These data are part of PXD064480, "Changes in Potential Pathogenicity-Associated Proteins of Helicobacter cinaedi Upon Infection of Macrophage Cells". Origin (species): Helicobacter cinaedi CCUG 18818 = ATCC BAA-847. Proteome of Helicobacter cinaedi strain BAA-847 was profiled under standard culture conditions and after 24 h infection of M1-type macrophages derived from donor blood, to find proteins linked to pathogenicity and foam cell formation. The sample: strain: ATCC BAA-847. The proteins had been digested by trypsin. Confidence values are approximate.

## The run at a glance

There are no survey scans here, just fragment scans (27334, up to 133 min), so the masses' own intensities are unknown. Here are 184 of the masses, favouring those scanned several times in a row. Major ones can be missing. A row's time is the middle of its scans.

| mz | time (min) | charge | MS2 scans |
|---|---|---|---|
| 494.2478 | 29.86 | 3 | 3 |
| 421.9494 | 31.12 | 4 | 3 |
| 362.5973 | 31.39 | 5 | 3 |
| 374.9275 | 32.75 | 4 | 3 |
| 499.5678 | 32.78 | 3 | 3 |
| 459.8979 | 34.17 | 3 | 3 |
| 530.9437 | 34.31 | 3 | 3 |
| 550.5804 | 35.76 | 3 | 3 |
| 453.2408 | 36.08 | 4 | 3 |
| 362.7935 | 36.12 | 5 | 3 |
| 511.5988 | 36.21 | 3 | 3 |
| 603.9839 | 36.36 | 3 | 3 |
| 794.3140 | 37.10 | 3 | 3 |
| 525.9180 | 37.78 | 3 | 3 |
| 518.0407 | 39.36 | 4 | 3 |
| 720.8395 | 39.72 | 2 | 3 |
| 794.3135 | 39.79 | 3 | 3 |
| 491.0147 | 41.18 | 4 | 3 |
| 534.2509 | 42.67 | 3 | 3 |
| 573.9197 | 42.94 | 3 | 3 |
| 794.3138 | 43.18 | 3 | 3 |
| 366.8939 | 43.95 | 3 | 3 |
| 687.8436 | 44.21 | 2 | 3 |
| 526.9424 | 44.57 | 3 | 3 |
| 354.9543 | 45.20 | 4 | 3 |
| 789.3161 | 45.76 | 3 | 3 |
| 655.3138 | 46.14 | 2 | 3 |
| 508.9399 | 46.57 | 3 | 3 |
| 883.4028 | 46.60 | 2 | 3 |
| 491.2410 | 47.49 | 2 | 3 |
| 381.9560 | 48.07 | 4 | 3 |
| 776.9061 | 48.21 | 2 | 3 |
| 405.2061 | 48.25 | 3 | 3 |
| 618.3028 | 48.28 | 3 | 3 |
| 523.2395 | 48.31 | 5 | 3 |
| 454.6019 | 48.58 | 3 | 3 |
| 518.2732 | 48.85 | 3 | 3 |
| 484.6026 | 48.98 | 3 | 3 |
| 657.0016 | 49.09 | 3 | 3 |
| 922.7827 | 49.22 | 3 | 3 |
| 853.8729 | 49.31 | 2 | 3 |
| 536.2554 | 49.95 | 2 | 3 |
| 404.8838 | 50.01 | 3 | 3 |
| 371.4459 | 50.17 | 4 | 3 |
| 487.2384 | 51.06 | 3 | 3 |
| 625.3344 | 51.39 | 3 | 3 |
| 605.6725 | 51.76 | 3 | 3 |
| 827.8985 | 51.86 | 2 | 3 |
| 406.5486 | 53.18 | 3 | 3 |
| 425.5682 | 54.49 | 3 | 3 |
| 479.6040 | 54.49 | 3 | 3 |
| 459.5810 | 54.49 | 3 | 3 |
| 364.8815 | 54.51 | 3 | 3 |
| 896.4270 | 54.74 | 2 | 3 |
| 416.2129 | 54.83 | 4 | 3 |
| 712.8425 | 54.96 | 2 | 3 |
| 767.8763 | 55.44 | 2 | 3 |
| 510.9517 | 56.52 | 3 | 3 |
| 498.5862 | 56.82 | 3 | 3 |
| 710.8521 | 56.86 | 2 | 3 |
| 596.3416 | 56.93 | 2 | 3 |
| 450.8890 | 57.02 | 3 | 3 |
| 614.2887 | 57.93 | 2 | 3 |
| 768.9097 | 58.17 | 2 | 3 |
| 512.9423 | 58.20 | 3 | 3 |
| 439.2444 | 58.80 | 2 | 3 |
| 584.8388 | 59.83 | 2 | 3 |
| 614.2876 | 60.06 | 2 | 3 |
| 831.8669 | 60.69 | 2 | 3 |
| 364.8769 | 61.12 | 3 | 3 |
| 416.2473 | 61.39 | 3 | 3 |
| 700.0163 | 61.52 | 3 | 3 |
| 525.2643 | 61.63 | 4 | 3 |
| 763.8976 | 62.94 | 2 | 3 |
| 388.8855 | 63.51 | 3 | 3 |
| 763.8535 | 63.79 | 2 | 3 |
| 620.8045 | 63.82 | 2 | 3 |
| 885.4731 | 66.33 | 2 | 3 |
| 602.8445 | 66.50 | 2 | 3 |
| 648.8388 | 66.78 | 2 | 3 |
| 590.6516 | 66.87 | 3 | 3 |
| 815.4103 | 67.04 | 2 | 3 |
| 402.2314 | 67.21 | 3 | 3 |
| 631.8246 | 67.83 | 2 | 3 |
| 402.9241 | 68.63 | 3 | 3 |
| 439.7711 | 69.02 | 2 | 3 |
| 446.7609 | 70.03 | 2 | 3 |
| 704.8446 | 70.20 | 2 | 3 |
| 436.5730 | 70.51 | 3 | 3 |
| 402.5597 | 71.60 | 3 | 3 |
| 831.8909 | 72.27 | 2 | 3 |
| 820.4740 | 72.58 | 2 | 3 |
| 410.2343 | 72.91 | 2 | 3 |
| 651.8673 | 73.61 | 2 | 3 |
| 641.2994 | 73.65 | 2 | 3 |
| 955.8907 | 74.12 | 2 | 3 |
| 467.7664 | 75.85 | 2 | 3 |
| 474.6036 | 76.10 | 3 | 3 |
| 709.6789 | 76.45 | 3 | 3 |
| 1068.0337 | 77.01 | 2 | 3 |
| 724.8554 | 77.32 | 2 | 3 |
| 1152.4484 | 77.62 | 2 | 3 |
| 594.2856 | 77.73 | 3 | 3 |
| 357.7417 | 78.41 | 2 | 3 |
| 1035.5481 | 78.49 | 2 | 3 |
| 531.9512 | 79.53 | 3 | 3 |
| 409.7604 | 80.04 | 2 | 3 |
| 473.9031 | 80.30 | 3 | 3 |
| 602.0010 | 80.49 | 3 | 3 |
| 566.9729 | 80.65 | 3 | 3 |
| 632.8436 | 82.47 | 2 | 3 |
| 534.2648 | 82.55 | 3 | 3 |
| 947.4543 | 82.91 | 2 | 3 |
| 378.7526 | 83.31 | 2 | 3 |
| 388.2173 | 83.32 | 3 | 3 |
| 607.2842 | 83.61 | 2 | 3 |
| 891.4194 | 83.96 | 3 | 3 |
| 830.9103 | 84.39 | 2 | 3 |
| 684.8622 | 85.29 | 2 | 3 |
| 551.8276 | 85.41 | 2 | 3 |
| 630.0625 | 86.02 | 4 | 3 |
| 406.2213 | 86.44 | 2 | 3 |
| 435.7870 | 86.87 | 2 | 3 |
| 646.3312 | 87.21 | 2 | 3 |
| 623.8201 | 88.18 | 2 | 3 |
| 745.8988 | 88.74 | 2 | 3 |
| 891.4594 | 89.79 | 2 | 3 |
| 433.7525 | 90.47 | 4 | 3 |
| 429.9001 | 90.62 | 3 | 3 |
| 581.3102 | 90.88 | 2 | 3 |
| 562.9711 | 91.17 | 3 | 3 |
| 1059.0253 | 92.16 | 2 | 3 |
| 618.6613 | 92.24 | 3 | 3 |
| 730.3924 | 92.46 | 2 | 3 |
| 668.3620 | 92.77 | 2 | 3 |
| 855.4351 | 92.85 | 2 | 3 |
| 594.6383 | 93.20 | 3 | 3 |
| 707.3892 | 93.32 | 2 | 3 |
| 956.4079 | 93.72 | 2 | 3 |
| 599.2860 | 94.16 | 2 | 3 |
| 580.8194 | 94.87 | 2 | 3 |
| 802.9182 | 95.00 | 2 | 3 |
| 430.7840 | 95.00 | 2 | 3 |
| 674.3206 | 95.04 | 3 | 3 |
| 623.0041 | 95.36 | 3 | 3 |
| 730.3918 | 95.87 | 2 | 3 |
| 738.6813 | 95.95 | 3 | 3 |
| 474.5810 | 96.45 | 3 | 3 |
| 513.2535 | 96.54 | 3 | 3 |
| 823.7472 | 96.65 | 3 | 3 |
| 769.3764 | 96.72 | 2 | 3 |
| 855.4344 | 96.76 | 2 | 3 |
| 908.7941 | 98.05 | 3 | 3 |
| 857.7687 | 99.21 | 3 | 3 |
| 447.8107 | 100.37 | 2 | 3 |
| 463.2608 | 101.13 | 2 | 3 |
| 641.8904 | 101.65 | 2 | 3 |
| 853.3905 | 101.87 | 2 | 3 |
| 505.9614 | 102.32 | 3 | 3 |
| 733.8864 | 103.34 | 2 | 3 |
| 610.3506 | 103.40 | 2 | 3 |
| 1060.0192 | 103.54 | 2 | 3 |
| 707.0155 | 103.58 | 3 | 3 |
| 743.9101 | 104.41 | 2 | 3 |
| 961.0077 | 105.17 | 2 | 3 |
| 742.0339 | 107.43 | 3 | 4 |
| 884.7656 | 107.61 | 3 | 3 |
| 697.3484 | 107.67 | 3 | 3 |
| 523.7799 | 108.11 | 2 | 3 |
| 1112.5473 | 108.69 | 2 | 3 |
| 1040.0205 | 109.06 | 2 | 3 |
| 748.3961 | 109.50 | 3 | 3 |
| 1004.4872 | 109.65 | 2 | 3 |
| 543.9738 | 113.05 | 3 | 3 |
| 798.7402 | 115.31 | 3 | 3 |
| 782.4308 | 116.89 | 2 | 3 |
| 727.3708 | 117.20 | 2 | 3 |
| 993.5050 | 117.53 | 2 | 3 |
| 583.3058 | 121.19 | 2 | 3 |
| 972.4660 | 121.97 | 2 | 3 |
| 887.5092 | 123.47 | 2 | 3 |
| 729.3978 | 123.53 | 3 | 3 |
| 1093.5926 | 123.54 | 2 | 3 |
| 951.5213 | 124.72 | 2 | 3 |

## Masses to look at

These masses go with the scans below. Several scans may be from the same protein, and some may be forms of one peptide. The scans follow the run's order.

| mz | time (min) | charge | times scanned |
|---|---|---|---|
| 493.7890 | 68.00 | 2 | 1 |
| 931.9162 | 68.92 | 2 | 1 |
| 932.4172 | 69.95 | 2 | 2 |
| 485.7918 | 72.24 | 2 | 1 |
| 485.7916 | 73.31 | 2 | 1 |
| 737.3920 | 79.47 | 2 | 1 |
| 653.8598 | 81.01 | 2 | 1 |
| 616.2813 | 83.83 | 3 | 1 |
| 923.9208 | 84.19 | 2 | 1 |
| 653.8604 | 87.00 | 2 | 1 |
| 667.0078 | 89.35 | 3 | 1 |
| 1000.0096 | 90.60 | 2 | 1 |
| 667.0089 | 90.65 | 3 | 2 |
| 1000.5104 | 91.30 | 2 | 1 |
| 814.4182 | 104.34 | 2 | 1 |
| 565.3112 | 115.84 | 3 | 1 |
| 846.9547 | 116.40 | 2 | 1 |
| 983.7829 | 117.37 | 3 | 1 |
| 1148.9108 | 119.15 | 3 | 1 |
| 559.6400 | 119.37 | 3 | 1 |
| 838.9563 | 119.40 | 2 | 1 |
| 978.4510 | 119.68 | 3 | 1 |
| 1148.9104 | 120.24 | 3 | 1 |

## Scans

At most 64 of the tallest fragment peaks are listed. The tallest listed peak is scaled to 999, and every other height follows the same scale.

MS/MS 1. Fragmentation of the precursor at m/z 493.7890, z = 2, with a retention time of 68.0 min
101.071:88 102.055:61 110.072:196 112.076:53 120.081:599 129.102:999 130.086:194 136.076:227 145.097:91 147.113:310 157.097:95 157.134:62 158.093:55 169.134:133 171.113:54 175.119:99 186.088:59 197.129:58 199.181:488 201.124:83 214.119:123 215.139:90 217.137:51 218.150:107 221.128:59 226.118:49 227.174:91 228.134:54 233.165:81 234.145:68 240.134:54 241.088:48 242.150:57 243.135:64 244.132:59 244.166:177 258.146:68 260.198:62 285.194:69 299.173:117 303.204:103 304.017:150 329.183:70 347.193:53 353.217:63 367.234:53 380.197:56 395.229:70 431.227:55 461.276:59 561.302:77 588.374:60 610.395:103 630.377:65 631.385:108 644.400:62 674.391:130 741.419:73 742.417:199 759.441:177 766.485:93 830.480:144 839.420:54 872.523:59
Putative peptide: GVGVIM[+15.9949]VAPK (prob. 99%)
Protein: Ketol-acid reductoisomerase (NADP(+)) (ilvC, A0AAI8MPY0)
Peaks accounted for:
- 147.113: y1
- 244.166: y2
- 561.302: y5
- 674.391: y6
- 830.480: y8
- 157.097: b2
- 214.119: b3
- 130.086: y1-NH3
- 610.395: y6-CH4SO
- 329.183: y6-NH3++
- 766.485: y8-CH4SO
- 129.102: a2

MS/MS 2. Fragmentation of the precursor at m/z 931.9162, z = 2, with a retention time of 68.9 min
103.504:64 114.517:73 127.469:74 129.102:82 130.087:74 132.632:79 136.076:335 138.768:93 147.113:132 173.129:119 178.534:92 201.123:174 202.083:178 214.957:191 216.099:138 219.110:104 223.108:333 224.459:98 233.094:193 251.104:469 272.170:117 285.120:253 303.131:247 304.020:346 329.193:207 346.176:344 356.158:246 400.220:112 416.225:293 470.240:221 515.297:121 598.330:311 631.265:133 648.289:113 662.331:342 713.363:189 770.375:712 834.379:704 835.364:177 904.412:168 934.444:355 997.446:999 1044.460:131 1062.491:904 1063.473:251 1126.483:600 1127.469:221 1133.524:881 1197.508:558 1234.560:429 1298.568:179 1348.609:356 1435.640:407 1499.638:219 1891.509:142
Putative peptide: YSISNTAEYGDM[+15.9949]VSGPR (prob. 99%)
Protein: Ketol-acid reductoisomerase (NADP(+)) (ilvC, A0AAI8MPY0)
Peaks accounted for:
- 272.170: y2
- 329.193: y3
- 416.225: y4
- 515.297: y5
- 662.331: y6
- 834.379: y8
- 997.446: y9
- 1126.483: y10
- 1197.508: y11
- 1298.568: y12
- 1499.638: y14
- 251.104: b2
- 598.330: y6-CH4SO
- 770.375: y8-CH4SO
- 1062.491: y10-CH4SO
- 1133.524: y11-CH4SO
- 1348.609: y13-CH4SO
- 1435.640: y14-CH4SO
- 233.094: b2-H2O
- 346.176: b3-H2O
- 648.289: b6-H2O
- 223.108: a2
- 173.129: internal SI-CO
- 201.123: internal SI
- 202.083: internal SN
- 216.099: internal NT
- 285.120: internal SNT-H2O
- 303.131: internal SNT
- 136.076: imm. Y

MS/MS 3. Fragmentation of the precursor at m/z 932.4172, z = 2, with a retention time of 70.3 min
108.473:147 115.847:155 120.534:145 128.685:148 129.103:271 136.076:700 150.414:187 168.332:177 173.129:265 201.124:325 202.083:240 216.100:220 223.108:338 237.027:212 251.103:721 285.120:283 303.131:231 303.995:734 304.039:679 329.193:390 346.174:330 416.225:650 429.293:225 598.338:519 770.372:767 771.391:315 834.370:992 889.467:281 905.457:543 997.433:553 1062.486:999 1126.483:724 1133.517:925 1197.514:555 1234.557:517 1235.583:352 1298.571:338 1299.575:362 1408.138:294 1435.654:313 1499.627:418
Putative peptide: YSISNTAEYGDM[+15.9949]VSGPR via the M+1 peak (prob. 99%)
Protein: Ketol-acid reductoisomerase (NADP(+)) (ilvC, A0AAI8MPY0)
Peaks accounted for:
- 329.193: y3
- 416.225: y4
- 834.370: y8
- 997.433: y9
- 1126.483: y10
- 1197.514: y11
- 1298.571: y12
- 1499.627: y14
- 251.103: b2
- 1062.486: y10-CH4SO
- 1133.517: y11-CH4SO
- 346.174: b3-H2O
- 223.108: a2
- 285.120: internal SNT-H2O
- 303.131: internal SNT
- 136.076: imm. Y
- 1299.575: y12 13C

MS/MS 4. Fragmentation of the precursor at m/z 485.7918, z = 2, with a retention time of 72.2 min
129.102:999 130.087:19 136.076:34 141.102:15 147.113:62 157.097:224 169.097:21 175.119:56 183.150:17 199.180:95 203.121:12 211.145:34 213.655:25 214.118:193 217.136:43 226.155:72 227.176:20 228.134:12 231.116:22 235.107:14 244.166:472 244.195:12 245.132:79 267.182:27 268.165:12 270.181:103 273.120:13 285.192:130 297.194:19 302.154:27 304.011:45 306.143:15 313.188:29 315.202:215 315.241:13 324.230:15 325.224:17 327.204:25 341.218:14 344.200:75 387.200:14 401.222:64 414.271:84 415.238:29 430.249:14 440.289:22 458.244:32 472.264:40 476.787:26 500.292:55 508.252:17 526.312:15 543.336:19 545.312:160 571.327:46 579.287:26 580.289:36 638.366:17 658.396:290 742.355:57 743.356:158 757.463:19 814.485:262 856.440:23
Relative to scan 1, the neutral mass is about 15.99 Da lighter. Shared peaks include that scan's b2, b3, y1 and y2. Moved by the same mass: that scan's y5 to 545.312, y6 to 658.396, y8 to 814.485.
Putative peptide: GVGVIMVAPK (prob. 99%)
Protein: Ketol-acid reductoisomerase (NADP(+)) (ilvC, A0AAI8MPY0)
Peaks accounted for:
- 147.113: y1
- 244.166: y2
- 315.202: y3
- 414.271: y4
- 545.312: y5
- 658.396: y6
- 757.463: y7
- 814.485: y8
- 157.097: b2
- 214.118: b3
- 313.188: b4
- 130.087: y1-NH3
- 226.155: y2-H2O
- 297.194: y3-H2O
- 638.366: b7-H2O
- 129.102: a2
- 285.192: a4
- 476.787: p-H2O++
- 141.102: internal AP-CO
- 169.097: internal AP
- 203.121: internal MV-CO
- 217.136: internal IM-CO
- 231.116: internal MV
- 245.132: internal IM
- 268.165: internal VAP
- 270.181: internal GVI
- 302.154: internal MVA
- 344.200: internal VIM
- 401.222: internal GVIM
- 415.238: internal IMVA

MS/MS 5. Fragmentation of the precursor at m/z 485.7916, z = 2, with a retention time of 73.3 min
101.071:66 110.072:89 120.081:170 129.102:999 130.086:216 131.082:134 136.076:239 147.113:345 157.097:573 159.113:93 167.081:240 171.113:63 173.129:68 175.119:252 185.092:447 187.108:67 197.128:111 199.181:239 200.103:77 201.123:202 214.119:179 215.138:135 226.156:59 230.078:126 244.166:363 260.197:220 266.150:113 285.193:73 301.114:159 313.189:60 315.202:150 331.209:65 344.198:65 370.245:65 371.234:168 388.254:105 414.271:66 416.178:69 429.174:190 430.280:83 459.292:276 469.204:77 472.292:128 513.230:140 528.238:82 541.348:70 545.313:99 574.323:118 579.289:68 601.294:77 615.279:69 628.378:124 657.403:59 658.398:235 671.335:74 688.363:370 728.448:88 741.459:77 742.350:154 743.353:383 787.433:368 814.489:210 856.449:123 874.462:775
The same precursor as scan 4. Recurring here: scan 4's b4, y1, y2, y3, y4, y5, y6 and y8.
Putative peptide: GVGVIMVAPK (prob. 99%)
Protein: Ketol-acid reductoisomerase (NADP(+)) (ilvC, A0AAI8MPY0)
Peaks accounted for:
- 147.113: y1
- 244.166: y2
- 315.202: y3
- 414.271: y4
- 545.313: y5
- 658.398: y6
- 814.489: y8
- 157.097: b2
- 214.119: b3
- 313.189: b4
- 130.086: y1-NH3
- 226.156: y2-H2O
- 129.102: a2
- 285.193: a4
- 344.198: internal VIM

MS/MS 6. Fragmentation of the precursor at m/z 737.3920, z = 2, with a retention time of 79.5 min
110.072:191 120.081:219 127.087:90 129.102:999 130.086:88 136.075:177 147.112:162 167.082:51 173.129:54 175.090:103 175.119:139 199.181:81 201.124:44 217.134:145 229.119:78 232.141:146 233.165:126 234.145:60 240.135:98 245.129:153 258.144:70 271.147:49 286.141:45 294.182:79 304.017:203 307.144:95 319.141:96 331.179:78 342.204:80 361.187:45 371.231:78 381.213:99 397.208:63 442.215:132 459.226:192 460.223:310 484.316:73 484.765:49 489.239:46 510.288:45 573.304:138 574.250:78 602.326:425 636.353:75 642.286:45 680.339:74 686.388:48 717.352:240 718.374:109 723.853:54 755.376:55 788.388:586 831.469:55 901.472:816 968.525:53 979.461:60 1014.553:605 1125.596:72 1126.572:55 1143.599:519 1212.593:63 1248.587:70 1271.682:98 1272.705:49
Putative peptide: AMKEILADIQEGR (prob. 99%)
Protein: Ketol-acid reductoisomerase (NADP(+)) (ilvC, A0AAI8MPY0)
Peaks accounted for:
- 175.119: y1
- 232.141: y2
- 361.187: y3
- 489.239: y4
- 602.326: y5
- 717.352: y6
- 788.388: y7
- 901.472: y8
- 1014.553: y9
- 1143.599: y10
- 1271.682: y11
- 636.353: y11++
- 331.179: b3
- 460.223: b4
- 573.304: b5
- 686.388: b6
- 1125.596: y10-H2O
- 1126.572: y10-NH3
- 442.215: b4-H2O
- 484.765: b9-NH3++
- 175.090: a2
- 201.124: internal DI-CO
- 229.119: internal DI
- 240.135: internal KE-H2O
- 258.144: internal KE
- 371.231: internal KEI
- 484.316: internal KEIL

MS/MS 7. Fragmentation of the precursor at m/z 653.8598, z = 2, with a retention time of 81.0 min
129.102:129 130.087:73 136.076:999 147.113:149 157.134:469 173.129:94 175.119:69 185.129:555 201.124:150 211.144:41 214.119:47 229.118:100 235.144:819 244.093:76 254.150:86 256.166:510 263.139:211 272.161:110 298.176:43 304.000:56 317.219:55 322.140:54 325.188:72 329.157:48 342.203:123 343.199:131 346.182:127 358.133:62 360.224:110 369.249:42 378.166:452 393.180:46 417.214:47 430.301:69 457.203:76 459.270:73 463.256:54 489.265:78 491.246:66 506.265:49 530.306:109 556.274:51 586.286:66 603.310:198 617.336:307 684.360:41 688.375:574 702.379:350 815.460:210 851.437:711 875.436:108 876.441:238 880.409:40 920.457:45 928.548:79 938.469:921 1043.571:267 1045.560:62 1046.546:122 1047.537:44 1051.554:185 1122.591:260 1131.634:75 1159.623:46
Putative peptide: AIALSYASAIGGGR (prob. 99%)
Protein: Ketol-acid reductoisomerase (NADP(+)) (ilvC, A0AAI8MPY0)
Peaks accounted for:
- 175.119: y1
- 346.182: y4
- 459.270: y5
- 530.306: y6
- 617.336: y7
- 688.375: y8
- 851.437: y9
- 938.469: y10
- 1051.554: y11
- 1122.591: y12
- 185.129: b2
- 256.166: b3
- 369.249: b4
- 329.157: y4-NH3
- 417.214: y9-H2O++
- 920.457: y10-H2O
- 157.134: a2
- 173.129: internal LS-CO
- 201.124: internal LS
- 254.150: internal ALS-H2O
- 272.161: internal ALS
- 322.140: internal SYA
- 343.199: internal ASAI
- 393.180: internal YASA
- 136.076: imm. Y

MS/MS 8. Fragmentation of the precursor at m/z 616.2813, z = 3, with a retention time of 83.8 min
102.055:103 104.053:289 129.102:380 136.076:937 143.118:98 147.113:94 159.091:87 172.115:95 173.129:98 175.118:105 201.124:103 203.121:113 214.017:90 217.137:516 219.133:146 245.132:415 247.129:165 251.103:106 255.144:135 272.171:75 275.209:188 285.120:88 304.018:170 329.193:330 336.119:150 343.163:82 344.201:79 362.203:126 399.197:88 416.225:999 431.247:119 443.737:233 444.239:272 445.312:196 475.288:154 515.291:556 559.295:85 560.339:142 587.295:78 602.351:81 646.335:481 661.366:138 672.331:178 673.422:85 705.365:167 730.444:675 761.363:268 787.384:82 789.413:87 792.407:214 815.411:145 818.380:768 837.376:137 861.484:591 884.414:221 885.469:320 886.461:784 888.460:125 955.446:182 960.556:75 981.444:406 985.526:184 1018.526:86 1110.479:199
Compared with scan 2, this peptide measures about 16.00 Da lighter. Recurring here: that scan's b2, y2, y3, y4 and y5. Moved by the same mass: that scan's y6 to 646.335, y8 to 818.380, y9 to 981.444, y10 to 1110.479.
Putative peptide: YSISNTAEYGDMVSGPR (prob. 99%)
Protein: Ketol-acid reductoisomerase (NADP(+)) (ilvC, A0AAI8MPY0)
Peaks accounted for:
- 175.118: y1
- 272.171: y2
- 329.193: y3
- 416.225: y4
- 515.291: y5
- 646.335: y6
- 761.363: y7
- 818.380: y8
- 981.444: y9
- 1110.479: y10
- 251.103: b2
- 255.144: y2-NH3
- 399.197: y4-NH3
- 336.119: internal YGD
- 102.055: imm. E
- 104.053: imm. M
- 136.076: imm. Y
Another precursor seems to contribute: VTDKIEEAVMGIDGIKK/3 at m/z 616.01, with y1 147.113, b2 201.124, y2 275.209, y4 445.312, y5 560.339, y6 673.422, y7 730.444, b7 815.411, y8 861.484, y9 960.556

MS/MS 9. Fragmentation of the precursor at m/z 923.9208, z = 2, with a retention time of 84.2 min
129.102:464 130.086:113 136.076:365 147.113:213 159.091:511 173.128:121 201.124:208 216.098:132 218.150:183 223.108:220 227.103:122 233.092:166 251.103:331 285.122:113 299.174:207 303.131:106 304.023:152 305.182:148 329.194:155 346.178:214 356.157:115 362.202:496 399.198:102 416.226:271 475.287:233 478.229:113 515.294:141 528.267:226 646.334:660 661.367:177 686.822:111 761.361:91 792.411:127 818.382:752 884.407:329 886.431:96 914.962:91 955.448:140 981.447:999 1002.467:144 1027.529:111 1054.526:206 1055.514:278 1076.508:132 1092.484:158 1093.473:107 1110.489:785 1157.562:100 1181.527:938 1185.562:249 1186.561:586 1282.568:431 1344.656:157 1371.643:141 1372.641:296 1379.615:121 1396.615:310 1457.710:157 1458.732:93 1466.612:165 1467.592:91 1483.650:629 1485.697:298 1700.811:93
The same neutral mass as scan 8, in a different charge state and at about the same time. Recurring here: that scan's y3, y4, y5, y6, y7, y8, y9 and y10.
Putative peptide: YSISNTAEYGDMVSGPR (prob. 99%)
Protein: Ketol-acid reductoisomerase (NADP(+)) (ilvC, A0AAI8MPY0)
Peaks accounted for:
- 329.194: y3
- 416.226: y4
- 515.294: y5
- 646.334: y6
- 761.361: y7
- 818.382: y8
- 981.447: y9
- 1110.489: y10
- 1181.527: y11
- 1282.568: y12
- 1396.615: y13
- 1483.650: y14
- 251.103: b2
- 399.198: y4-NH3
- 1092.484: y10-H2O
- 1093.473: y10-NH3
- 1466.612: y14-NH3
- 233.092: b2-H2O
- 346.178: b3-H2O
- 223.108: a2
- 173.128: internal SI-CO
- 201.124: internal SI
- 216.098: internal NT
- 285.122: internal SNT-H2O
- 303.131: internal SNT
- 136.076: imm. Y
Another precursor seems to contribute: IREESGPDAVMWIGSAK/2 at m/z 923.46, with y1 147.113, y2 218.150, y3 305.182, y4 362.202, y5 475.287, y6 661.367, y7 792.411, b8 884.407, b9 955.448, b11 1185.562, b12 1371.643

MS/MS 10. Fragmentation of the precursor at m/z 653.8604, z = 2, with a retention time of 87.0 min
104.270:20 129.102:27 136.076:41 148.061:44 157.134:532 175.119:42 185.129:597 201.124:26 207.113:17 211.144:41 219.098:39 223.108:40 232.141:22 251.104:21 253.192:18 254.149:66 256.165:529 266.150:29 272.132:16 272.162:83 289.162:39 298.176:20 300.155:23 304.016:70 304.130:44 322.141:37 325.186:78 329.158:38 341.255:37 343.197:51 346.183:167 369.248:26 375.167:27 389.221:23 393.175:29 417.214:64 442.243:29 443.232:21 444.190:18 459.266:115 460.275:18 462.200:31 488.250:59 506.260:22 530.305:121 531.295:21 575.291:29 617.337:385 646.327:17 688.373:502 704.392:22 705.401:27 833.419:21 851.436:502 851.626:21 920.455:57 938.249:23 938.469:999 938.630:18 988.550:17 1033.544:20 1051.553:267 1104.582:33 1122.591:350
The same precursor as scan 7, but 6 min later. Recurring here: that scan's y5, y6, y7, y8, y9, y10, y11 and y12.
Putative peptide: AIALSYASAIGGGR (prob. 99%)
Protein: Ketol-acid reductoisomerase (NADP(+)) (ilvC, A0AAI8MPY0)
Peaks accounted for:
- 175.119: y1
- 232.141: y2
- 289.162: y3
- 346.183: y4
- 459.266: y5
- 530.305: y6
- 617.337: y7
- 688.373: y8
- 851.436: y9
- 938.469: y10
- 1051.553: y11
- 1122.591: y12
- 185.129: b2
- 256.165: b3
- 369.248: b4
- 272.132: y3-NH3
- 329.158: y4-NH3
- 442.243: y5-NH3
- 833.419: y9-H2O
- 417.214: y9-H2O++
- 920.455: y10-H2O
- 1033.544: y11-H2O
- 1104.582: y12-H2O
- 157.134: a2
- 341.255: a4
- 201.124: internal LS
- 223.108: internal SY-CO
- 251.104: internal SY
- 254.149: internal ALS-H2O
- 272.162: internal ALS
- 304.130: internal SYA-H2O
- 322.141: internal SYA
- 343.197: internal ASAI
- 393.175: internal YASA
- 136.076: imm. Y

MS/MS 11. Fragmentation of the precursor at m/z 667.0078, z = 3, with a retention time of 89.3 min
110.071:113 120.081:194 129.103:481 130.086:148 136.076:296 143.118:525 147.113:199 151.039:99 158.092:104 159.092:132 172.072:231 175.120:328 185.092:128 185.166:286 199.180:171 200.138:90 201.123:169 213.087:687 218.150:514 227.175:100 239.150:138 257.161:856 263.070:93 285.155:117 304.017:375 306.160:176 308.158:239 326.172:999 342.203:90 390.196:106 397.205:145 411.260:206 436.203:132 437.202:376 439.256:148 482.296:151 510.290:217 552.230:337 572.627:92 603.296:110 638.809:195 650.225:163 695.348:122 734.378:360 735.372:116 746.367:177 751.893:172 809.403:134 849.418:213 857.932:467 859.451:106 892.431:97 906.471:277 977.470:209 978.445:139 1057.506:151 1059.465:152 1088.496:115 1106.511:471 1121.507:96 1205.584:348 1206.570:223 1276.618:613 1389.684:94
Putative peptide: GGGIPDLIAVEQDTSRGDAK (prob. 99%)
Protein: Ketol-acid reductoisomerase (NADP(+)) (ilvC, A0AAI8MPY0)
Peaks accounted for:
- 147.113: y1
- 218.150: y2
- 390.196: y4
- 734.378: y7
- 849.418: y8
- 977.470: y9
- 1106.511: y10
- 1205.584: y11
- 603.296: y11++
- 1276.618: y12
- 638.809: y12++
- 1389.684: y13
- 695.348: y13++
- 751.893: y14++
- 809.403: y15++
- 857.932: y16++
- 172.072: b3
- 285.155: b4
- 129.103: y1-H2O
- 130.086: y1-NH3
- 200.138: y2-H2O
- 201.123: y2-NH3
- 1088.496: y10-H2O
- 257.161: a4
- 326.172: internal IPD
- 342.203: internal DLI
- 439.256: internal IPDL
- 510.290: internal PDLIA

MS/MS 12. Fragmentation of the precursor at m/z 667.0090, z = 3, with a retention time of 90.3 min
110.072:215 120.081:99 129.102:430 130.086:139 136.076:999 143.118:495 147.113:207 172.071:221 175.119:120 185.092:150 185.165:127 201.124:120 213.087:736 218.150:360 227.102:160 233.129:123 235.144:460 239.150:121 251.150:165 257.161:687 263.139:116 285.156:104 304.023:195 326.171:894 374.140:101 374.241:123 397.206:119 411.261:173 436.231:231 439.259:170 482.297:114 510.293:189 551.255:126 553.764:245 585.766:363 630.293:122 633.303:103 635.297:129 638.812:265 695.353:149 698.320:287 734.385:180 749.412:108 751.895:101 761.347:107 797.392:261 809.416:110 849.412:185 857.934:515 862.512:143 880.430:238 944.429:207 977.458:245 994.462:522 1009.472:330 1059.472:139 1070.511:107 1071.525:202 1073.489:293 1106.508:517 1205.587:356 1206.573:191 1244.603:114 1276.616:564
The same precursor as scan 11. The peaks in common include that scan's y10, y11, y12, y12++, y13++, y14++, y15++ and y16++.
Putative peptide: GGGIPDLIAVEQDTSRGDAK (prob. 99%)
Protein: Ketol-acid reductoisomerase (NADP(+)) (ilvC, A0AAI8MPY0)
Peaks accounted for:
- 147.113: y1
- 218.150: y2
- 734.385: y7
- 849.412: y8
- 977.458: y9
- 1106.508: y10
- 553.764: y10++
- 1205.587: y11
- 1276.616: y12
- 638.812: y12++
- 695.353: y13++
- 751.895: y14++
- 809.416: y15++
- 857.934: y16++
- 172.071: b3
- 285.156: b4
- 129.102: y1-H2O
- 130.086: y1-NH3
- 201.124: y2-NH3
- 630.293: y12-NH3++
- 257.161: a4
- 326.171: internal IPD
- 439.259: internal IPDL
- 510.293: internal PDLIA

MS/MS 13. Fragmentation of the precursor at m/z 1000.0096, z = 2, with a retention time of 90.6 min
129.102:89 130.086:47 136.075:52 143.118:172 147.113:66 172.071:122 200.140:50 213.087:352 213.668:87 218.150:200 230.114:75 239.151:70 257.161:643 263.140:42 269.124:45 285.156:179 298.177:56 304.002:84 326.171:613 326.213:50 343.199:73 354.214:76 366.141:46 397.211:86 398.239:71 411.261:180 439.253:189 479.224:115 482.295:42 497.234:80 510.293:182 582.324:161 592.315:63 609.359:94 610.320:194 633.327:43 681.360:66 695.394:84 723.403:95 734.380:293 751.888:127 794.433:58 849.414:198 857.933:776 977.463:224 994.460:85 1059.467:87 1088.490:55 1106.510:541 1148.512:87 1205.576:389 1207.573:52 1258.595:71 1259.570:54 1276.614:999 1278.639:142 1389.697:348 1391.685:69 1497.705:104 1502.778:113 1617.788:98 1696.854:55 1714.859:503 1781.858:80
The same neutral mass as scan 12, at another charge and at about the same time. The peaks in common include that scan's y7, y8, y9, y10, y11, y12, y14++ and y16++.
Putative peptide: GGGIPDLIAVEQDTSRGDAK (prob. 99%)
Protein: Ketol-acid reductoisomerase (NADP(+)) (ilvC, A0AAI8MPY0)
Peaks accounted for:
- 147.113: y1
- 218.150: y2
- 633.327: y6
- 734.380: y7
- 849.414: y8
- 977.463: y9
- 1106.510: y10
- 1205.576: y11
- 1276.614: y12
- 1389.697: y13
- 1502.778: y14
- 751.888: y14++
- 1714.859: y16
- 857.933: y16++
- 172.071: b3
- 285.156: b4
- 497.234: b6
- 610.320: b7
- 723.403: b8
- 794.433: b9
- 1781.858: b18
- 129.102: y1-H2O
- 130.086: y1-NH3
- 200.140: y2-H2O
- 1088.490: y10-H2O
- 1258.595: y12-H2O
- 1696.854: y16-H2O
- 479.224: b6-H2O
- 592.315: b7-H2O
- 257.161: a4
- 582.324: a7
- 213.087: internal PD
- 326.171: internal IPD
- 439.253: internal IPDL
- 510.293: internal PDLIA
- 609.359: internal PDLIAV

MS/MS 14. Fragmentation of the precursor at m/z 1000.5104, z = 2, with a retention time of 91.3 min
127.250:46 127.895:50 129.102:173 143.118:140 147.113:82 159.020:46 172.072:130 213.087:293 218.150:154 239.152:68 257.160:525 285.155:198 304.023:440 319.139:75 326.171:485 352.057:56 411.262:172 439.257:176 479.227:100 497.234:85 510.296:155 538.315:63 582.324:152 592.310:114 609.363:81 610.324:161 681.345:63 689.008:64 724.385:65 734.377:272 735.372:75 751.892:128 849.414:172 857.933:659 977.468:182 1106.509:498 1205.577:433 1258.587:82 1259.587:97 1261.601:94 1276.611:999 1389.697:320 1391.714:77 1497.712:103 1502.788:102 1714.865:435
Putative peptide: GGGIPDLIAVEQDTSRGDAK via the M+1 peak (prob. 99%)
Protein: Ketol-acid reductoisomerase (NADP(+)) (ilvC, A0AAI8MPY0)
Peaks accounted for:
- 147.113: y1
- 218.150: y2
- 734.377: y7
- 849.414: y8
- 977.468: y9
- 1106.509: y10
- 1205.577: y11
- 1276.611: y12
- 1389.697: y13
- 1502.788: y14
- 751.892: y14++
- 1714.865: y16
- 857.933: y16++
- 172.072: b3
- 285.155: b4
- 497.234: b6
- 610.324: b7
- 129.102: y1-H2O
- 1258.587: y12-H2O
- 1259.587: y12-NH3
- 479.227: b6-H2O
- 592.310: b7-H2O
- 257.160: a4
- 582.324: a7
- 213.087: internal PD
- 326.171: internal IPD
- 439.257: internal IPDL
- 510.296: internal PDLIA
- 609.363: internal PDLIAV

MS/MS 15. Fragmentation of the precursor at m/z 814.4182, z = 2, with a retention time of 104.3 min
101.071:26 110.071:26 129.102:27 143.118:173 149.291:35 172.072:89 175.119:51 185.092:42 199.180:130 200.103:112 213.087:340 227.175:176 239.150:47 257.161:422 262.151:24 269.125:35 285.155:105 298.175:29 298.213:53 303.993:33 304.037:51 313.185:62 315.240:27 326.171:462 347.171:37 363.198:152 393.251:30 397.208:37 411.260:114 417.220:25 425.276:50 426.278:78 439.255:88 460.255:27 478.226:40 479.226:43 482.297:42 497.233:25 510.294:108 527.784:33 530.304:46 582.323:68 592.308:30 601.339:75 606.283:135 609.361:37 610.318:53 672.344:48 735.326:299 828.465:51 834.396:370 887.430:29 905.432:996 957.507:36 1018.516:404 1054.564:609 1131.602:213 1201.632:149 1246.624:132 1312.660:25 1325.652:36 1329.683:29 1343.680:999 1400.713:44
Compared with scan 11, this peptide measures about 371.18 Da lighter. Shared peaks include scan 11's b3 and b4. Shifted by that mass: scan 11's y7 to 363.198 (y3 here), y8 to 478.226 (y4 here), y9 to 606.283 (y5 here), y10 to 735.326 (y6 here), y11 to 834.396 (y7 here).
Putative peptide: GGGIPDLIAVEQDTSR (prob. 99%)
Protein: Ketol-acid reductoisomerase (NADP(+)) (ilvC, A0AAI8MPY0)
Peaks accounted for:
- 175.119: y1
- 262.151: y2
- 363.198: y3
- 478.226: y4
- 606.283: y5
- 735.326: y6
- 834.396: y7
- 905.432: y8
- 1018.516: y9
- 1131.602: y10
- 1246.624: y11
- 1343.680: y12
- 672.344: y12++
- 172.072: b3
- 285.155: b4
- 497.233: b6
- 610.318: b7
- 479.226: b6-H2O
- 592.308: b7-H2O
- 257.161: a4
- 582.323: a7
- 185.092: internal PD-CO
- 213.087: internal PD
- 326.171: internal IPD
- 439.255: internal IPDL
- 510.294: internal PDLIA
- 609.361: internal PDLIAV
- 101.071: imm. Q
Another precursor seems to contribute: ILAQFPENLALNQR/2 at m/z 813.95, with b2 227.175, b3 298.213, y3 417.220, y4 530.304, y5 601.339, y7 828.465, y8 957.507, y9 1054.564, y10 1201.632, y11 1329.683

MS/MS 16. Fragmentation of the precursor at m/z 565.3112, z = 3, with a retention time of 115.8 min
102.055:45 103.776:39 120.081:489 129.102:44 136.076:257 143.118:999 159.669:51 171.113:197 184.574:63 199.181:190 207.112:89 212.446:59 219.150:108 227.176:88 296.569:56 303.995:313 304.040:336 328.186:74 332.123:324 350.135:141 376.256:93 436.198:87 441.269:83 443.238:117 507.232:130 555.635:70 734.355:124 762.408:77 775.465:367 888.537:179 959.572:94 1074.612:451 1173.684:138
Putative peptide: LIVDLIYEGGLANM[+15.9949]R via the M+1 peak (prob. 70%) / something unlisted (prob. 30%)
Protein: Ketol-acid reductoisomerase (NADP(+)) (ilvC, A0AAI8MPY0), if the peptide is right
Peaks accounted for:
- 436.198: y3
- 507.232: y4
- 734.355: y7
- 227.176: b2
- 441.269: b4
- 199.181: a2
- 102.055: imm. E
- 136.076: imm. Y

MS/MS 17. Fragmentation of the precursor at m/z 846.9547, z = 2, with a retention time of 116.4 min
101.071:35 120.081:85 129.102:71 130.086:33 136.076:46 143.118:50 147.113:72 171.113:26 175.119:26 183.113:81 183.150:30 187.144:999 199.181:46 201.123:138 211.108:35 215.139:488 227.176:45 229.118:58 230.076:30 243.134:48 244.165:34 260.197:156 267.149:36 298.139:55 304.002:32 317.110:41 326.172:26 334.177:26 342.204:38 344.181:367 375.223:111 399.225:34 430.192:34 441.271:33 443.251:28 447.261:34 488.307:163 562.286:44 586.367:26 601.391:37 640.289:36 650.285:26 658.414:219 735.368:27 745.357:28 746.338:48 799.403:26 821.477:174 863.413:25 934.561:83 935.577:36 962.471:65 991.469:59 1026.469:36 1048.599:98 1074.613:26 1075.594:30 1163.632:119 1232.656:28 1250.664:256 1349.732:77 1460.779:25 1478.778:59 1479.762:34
Putative peptide: LIVDLIYEGGLANM[+15.9949]R (prob. 90%)
Protein: Ketol-acid reductoisomerase (NADP(+)) (ilvC, A0AAI8MPY0)
Peaks accounted for:
- 175.119: y1
- 863.413: y8
- 1026.469: y9
- 227.176: b2
- 441.271: b4
- 799.403: y8-CH4SO
- 962.471: y9-CH4SO
- 199.181: a2
- 136.076: imm. Y

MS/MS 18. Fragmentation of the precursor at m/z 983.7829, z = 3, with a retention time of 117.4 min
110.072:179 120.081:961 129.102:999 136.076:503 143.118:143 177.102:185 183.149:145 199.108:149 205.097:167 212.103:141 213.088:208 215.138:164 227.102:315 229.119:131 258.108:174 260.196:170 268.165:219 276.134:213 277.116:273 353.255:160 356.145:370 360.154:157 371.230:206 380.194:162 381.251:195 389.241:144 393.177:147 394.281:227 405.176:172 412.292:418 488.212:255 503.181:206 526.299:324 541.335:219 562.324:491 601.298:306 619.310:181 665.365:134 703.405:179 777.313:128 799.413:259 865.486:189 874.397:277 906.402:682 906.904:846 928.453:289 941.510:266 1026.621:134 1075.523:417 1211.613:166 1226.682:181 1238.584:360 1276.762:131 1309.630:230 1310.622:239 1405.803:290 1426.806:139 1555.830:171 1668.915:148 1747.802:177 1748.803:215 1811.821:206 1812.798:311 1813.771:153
Putative peptide: AGFETLVEAGYPEEM[+15.9949]AYFEC[+57.0215]LHELK (prob. 99%)
Protein: Ketol-acid reductoisomerase (NADP(+)) (ilvC, A0AAI8MPY0)
Peaks accounted for:
- 260.196: y2
- 389.241: y3
- 526.299: y4
- 799.413: y6
- 928.453: y7
- 1075.523: y8
- 1238.584: y9
- 1309.630: y10
- 906.402: y14++
- 276.134: b3
- 405.176: b4
- 619.310: b6
- 129.102: y1-H2O
- 371.230: y3-H2O
- 1747.802: y14-CH4SO
- 874.397: y14-CH4SO++
- 488.212: b5-H2O
- 601.298: b6-H2O
- 258.108: internal EAG
- 356.145: internal PEE
- 380.194: internal LHE
- 503.181: internal PEEM[+15.9949]
- 110.072: imm. H
- 120.081: imm. F
- 136.076: imm. Y
- 906.904: y14++ 13C
- 1310.622: y10 13C
- 1748.803: y14-CH4SO 13C

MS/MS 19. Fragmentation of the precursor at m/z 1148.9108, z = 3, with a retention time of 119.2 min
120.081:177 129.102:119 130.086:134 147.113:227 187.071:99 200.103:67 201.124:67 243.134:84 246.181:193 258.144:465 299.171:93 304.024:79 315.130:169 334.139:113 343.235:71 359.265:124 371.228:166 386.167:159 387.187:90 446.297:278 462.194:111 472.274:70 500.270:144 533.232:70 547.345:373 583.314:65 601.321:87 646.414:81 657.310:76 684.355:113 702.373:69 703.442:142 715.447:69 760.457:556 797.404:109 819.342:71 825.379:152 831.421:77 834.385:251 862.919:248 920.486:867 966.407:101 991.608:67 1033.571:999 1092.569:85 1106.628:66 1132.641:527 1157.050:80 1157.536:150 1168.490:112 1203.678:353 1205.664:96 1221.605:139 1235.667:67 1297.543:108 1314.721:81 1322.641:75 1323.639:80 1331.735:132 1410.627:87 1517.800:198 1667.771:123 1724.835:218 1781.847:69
Putative peptide: SGIIETTFKDETETDLFGEQAVLC[+57.0215]GGVTSLVK (prob. 99%)
Protein: Ketol-acid reductoisomerase (NADP(+)) (ilvC, A0AAI8MPY0)
Peaks accounted for:
- 147.113: y1
- 246.181: y2
- 359.265: y3
- 446.297: y4
- 547.345: y5
- 646.414: y6
- 703.442: y7
- 760.457: y8
- 920.486: y9
- 1033.571: y10
- 1132.641: y11
- 1203.678: y12
- 1331.735: y13
- 1517.800: y15
- 258.144: b3
- 371.228: b4
- 500.270: b5
- 601.321: b6
- 702.373: b7
- 1092.569: b10
- 1221.605: b11
- 1322.641: b12
- 1667.771: b15
- 834.385: b15++
- 1157.050: b21++
- 129.102: y1-H2O
- 130.086: y1-NH3
- 1314.721: y13-NH3
- 583.314: b6-H2O
- 684.355: b7-H2O
- 831.421: b8-H2O
- 825.379: b15-H2O++
- 343.235: a4
- 472.274: a5
- 187.071: internal GE
- 200.103: internal QA
- 201.124: internal VT
- 243.134: internal IE
- 299.171: internal QAV
- 315.130: internal GEQ
- 334.139: internal FGE
- 386.167: internal GEQA
- 120.081: imm. F
- 1323.639: b12 13C

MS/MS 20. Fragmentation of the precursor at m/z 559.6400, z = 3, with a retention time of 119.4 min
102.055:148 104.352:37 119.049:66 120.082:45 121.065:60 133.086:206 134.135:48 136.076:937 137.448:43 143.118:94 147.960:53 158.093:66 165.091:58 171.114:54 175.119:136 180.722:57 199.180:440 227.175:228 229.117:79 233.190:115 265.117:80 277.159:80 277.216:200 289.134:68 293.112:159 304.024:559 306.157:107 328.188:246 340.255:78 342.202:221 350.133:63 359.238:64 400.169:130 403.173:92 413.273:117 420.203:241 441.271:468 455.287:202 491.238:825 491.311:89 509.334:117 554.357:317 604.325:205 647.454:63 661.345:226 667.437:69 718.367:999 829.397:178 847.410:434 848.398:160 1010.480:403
Relative to scan 17, this peptide measures about 16.00 Da lighter. The peaks in common include scan 17's b2, b4 and y1. Moved by the same mass: that scan's y8 to 847.410, y9 to 1010.480.
Putative peptide: LIVDLIYEGGLANMR (prob. 98%)
Protein: Ketol-acid reductoisomerase (NADP(+)) (ilvC, A0AAI8MPY0)
Peaks accounted for:
- 175.119: y1
- 306.157: y2
- 420.203: y3
- 491.238: y4
- 604.325: y5
- 661.345: y6
- 718.367: y7
- 847.410: y8
- 1010.480: y9
- 227.175: b2
- 441.271: b4
- 554.357: b5
- 667.437: b6
- 158.093: y1-NH3
- 289.134: y2-NH3
- 403.173: y3-NH3
- 829.397: y8-H2O
- 199.180: a2
- 413.273: a4
- 143.118: internal GL-CO
- 171.114: internal GL
- 229.117: internal DL
- 265.117: internal YE-CO
- 293.112: internal YE
- 328.188: internal IVD
- 342.202: internal DLI
- 350.133: internal YEG
- 102.055: imm. E
- 136.076: imm. Y

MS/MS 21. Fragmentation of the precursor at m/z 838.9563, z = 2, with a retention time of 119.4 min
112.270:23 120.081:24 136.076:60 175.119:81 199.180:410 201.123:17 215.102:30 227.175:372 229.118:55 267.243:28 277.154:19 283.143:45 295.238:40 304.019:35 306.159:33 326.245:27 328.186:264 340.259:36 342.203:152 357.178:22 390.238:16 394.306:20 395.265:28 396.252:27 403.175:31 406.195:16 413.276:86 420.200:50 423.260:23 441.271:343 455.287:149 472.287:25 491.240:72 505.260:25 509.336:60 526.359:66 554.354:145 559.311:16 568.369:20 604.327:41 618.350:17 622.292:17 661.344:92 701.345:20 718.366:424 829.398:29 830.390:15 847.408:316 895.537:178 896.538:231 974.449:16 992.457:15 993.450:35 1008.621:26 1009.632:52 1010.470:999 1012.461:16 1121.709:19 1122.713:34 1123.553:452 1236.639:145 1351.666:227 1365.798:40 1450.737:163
Same neutral mass as scan 20, in a different charge state and at about the same time. Recurring here: scan 20's y2, y3, y4, y5, y6, y7, y8 and y9.
Putative peptide: LIVDLIYEGGLANMR (prob. 99%)
Protein: Ketol-acid reductoisomerase (NADP(+)) (ilvC, A0AAI8MPY0)
Peaks accounted for:
- 175.119: y1
- 306.159: y2
- 420.200: y3
- 491.240: y4
- 604.327: y5
- 661.344: y6
- 718.366: y7
- 847.408: y8
- 1010.470: y9
- 1123.553: y10
- 1236.639: y11
- 1351.666: y12
- 1450.737: y13
- 227.175: b2
- 326.245: b3
- 441.271: b4
- 554.354: b5
- 403.175: y3-NH3
- 701.345: y7-NH3
- 829.398: y8-H2O
- 992.457: y9-H2O
- 993.450: y9-NH3
- 423.260: b4-H2O
- 199.180: a2
- 413.276: a4
- 526.359: a5
- 201.123: internal DL-CO
- 215.102: internal VD
- 229.118: internal DL
- 277.154: internal IY
- 328.186: internal IVD
- 342.203: internal DLI
- 357.178: internal EGGL
- 390.238: internal LIY
- 406.195: internal IYE
- 136.076: imm. Y

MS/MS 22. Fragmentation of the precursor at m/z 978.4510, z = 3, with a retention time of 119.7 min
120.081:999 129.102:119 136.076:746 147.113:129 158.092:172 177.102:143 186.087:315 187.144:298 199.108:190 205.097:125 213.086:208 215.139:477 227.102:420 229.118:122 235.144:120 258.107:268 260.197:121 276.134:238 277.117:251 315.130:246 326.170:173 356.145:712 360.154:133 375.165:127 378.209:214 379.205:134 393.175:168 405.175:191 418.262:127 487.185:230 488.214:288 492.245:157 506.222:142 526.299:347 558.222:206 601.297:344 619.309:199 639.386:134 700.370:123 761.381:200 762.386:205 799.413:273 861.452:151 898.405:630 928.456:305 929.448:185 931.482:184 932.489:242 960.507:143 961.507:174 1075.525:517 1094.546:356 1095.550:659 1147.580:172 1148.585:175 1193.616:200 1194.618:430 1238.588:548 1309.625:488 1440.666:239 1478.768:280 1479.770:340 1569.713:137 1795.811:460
Compared with scan 18, the neutral mass is about 16.00 Da lighter. Recurring here: that scan's b6, y2, y4, y6, y7, y8, y9 and y10. Moved by the same mass, divided by the ion's charge: scan 18's y14++ to 898.405.
Putative peptide: AGFETLVEAGYPEEMAYFEC[+57.0215]LHELK (prob. 99%)
Protein: Ketol-acid reductoisomerase (NADP(+)) (ilvC, A0AAI8MPY0)
Peaks accounted for:
- 147.113: y1
- 260.197: y2
- 526.299: y4
- 639.386: y5
- 799.413: y6
- 928.456: y7
- 1075.525: y8
- 1238.588: y9
- 1309.625: y10
- 1440.666: y11
- 1569.713: y12
- 1795.811: y14
- 898.405: y14++
- 276.134: b3
- 405.175: b4
- 506.222: b5
- 619.309: b6
- 129.102: y1-H2O
- 488.214: b5-H2O
- 601.297: b6-H2O
- 700.370: b7-H2O
- 177.102: internal GF-CO
- 199.108: internal PE-CO
- 205.097: internal GF
- 227.102: internal PE
- 229.118: internal VE
- 258.107: internal EAG
- 277.117: internal FE
- 356.145: internal PEE
- 487.185: internal PEEM
- 558.222: internal PEEMA
- 120.081: imm. F
- 136.076: imm. Y
Another precursor seems to contribute: TLYVGNLVYAVTQDELR/2 at m/z 977.52, with b2 215.139, y6 761.381, y8 931.482, y9 1094.546, y10 1193.616

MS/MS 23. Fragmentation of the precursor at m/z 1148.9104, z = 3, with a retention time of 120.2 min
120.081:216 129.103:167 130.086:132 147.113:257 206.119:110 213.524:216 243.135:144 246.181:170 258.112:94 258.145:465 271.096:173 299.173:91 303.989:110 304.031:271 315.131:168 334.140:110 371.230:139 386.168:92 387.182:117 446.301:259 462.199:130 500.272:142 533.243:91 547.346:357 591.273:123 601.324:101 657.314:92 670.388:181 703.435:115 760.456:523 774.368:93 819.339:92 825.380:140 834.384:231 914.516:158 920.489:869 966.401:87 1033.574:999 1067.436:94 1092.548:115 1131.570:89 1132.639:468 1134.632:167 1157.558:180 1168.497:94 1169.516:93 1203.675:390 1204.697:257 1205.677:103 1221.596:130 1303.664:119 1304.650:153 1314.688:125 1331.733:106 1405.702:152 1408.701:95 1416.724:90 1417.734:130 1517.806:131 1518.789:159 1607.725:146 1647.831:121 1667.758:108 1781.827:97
The same precursor as scan 19. Recurring here: that scan's y7, y8, y9, y10, y11, y12, y13 and y15.
Putative peptide: SGIIETTFKDETETDLFGEQAVLC[+57.0215]GGVTSLVK (prob. 99%)
Protein: Ketol-acid reductoisomerase (NADP(+)) (ilvC, A0AAI8MPY0)
Peaks accounted for:
- 147.113: y1
- 246.181: y2
- 446.301: y4
- 547.346: y5
- 703.435: y7
- 760.456: y8
- 920.489: y9
- 1033.574: y10
- 1132.639: y11
- 1203.675: y12
- 1331.733: y13
- 1517.806: y15
- 258.145: b3
- 371.230: b4
- 500.272: b5
- 601.324: b6
- 1092.548: b10
- 1221.596: b11
- 1667.758: b15
- 834.384: b15++
- 129.103: y1-H2O
- 130.086: y1-NH3
- 1647.831: y16-NH3
- 1304.650: b12-H2O
- 825.380: b15-H2O++
- 243.135: internal IE
- 299.173: internal QAV
- 315.131: internal GEQ
- 334.140: internal FGE
- 386.168: internal GEQA
- 462.199: internal FGEQ
- 120.081: imm. F

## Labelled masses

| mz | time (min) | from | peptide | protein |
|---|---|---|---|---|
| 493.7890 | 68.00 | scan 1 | GVGVIM[+15.9949]VAPK | ilvC |
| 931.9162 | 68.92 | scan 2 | YSISNTAEYGDM[+15.9949]VSGPR | ilvC |
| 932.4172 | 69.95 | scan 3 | YSISNTAEYGDM[+15.9949]VSGPR via the M+1 peak | ilvC |
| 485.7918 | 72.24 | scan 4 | GVGVIMVAPK | ilvC |
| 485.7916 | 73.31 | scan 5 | GVGVIMVAPK | ilvC |
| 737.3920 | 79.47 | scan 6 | AMKEILADIQEGR | ilvC |
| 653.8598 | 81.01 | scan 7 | AIALSYASAIGGGR | ilvC |
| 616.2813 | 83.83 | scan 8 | YSISNTAEYGDMVSGPR | ilvC |
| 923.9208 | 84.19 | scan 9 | YSISNTAEYGDMVSGPR | ilvC |
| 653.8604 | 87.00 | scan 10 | AIALSYASAIGGGR | ilvC |
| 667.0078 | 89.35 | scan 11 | GGGIPDLIAVEQDTSRGDAK | ilvC |
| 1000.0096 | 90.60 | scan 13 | GGGIPDLIAVEQDTSRGDAK | ilvC |
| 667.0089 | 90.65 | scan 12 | GGGIPDLIAVEQDTSRGDAK | ilvC |
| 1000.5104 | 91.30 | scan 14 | GGGIPDLIAVEQDTSRGDAK via the M+1 peak | ilvC |
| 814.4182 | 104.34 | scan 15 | GGGIPDLIAVEQDTSR | ilvC |
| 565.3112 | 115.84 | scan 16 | LIVDLIYEGGLANM[+15.9949]R via the M+1 peak (uncertain) | ilvC, if the peptide is right |
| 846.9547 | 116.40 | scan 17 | LIVDLIYEGGLANM[+15.9949]R | ilvC |
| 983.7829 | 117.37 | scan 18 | AGFETLVEAGYPEEM[+15.9949]AYFEC[+57.0215]LHELK | ilvC |
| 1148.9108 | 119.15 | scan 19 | SGIIETTFKDETETDLFGEQAVLC[+57.0215]GGVTSLVK | ilvC |
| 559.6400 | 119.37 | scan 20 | LIVDLIYEGGLANMR | ilvC |
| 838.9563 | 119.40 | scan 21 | LIVDLIYEGGLANMR | ilvC |
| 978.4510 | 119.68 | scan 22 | AGFETLVEAGYPEEMAYFEC[+57.0215]LHELK | ilvC |
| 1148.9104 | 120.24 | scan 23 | SGIIETTFKDETETDLFGEQAVLC[+57.0215]GGVTSLVK | ilvC |

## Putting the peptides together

- Scans 1, 2, 3, 4, 5, 6, 7, 8, 9, 10, 11, 12, 13, 14, 15, 17, 18, 19, 20, 21, 22 and 23: 9 peptides of Ketol-acid reductoisomerase (NADP(+)) (ilvC, A0AAI8MPY0). These scans cover residues 123-132, 145-267 and 276-288 of its 341 residues. Scan 16 may belong here too.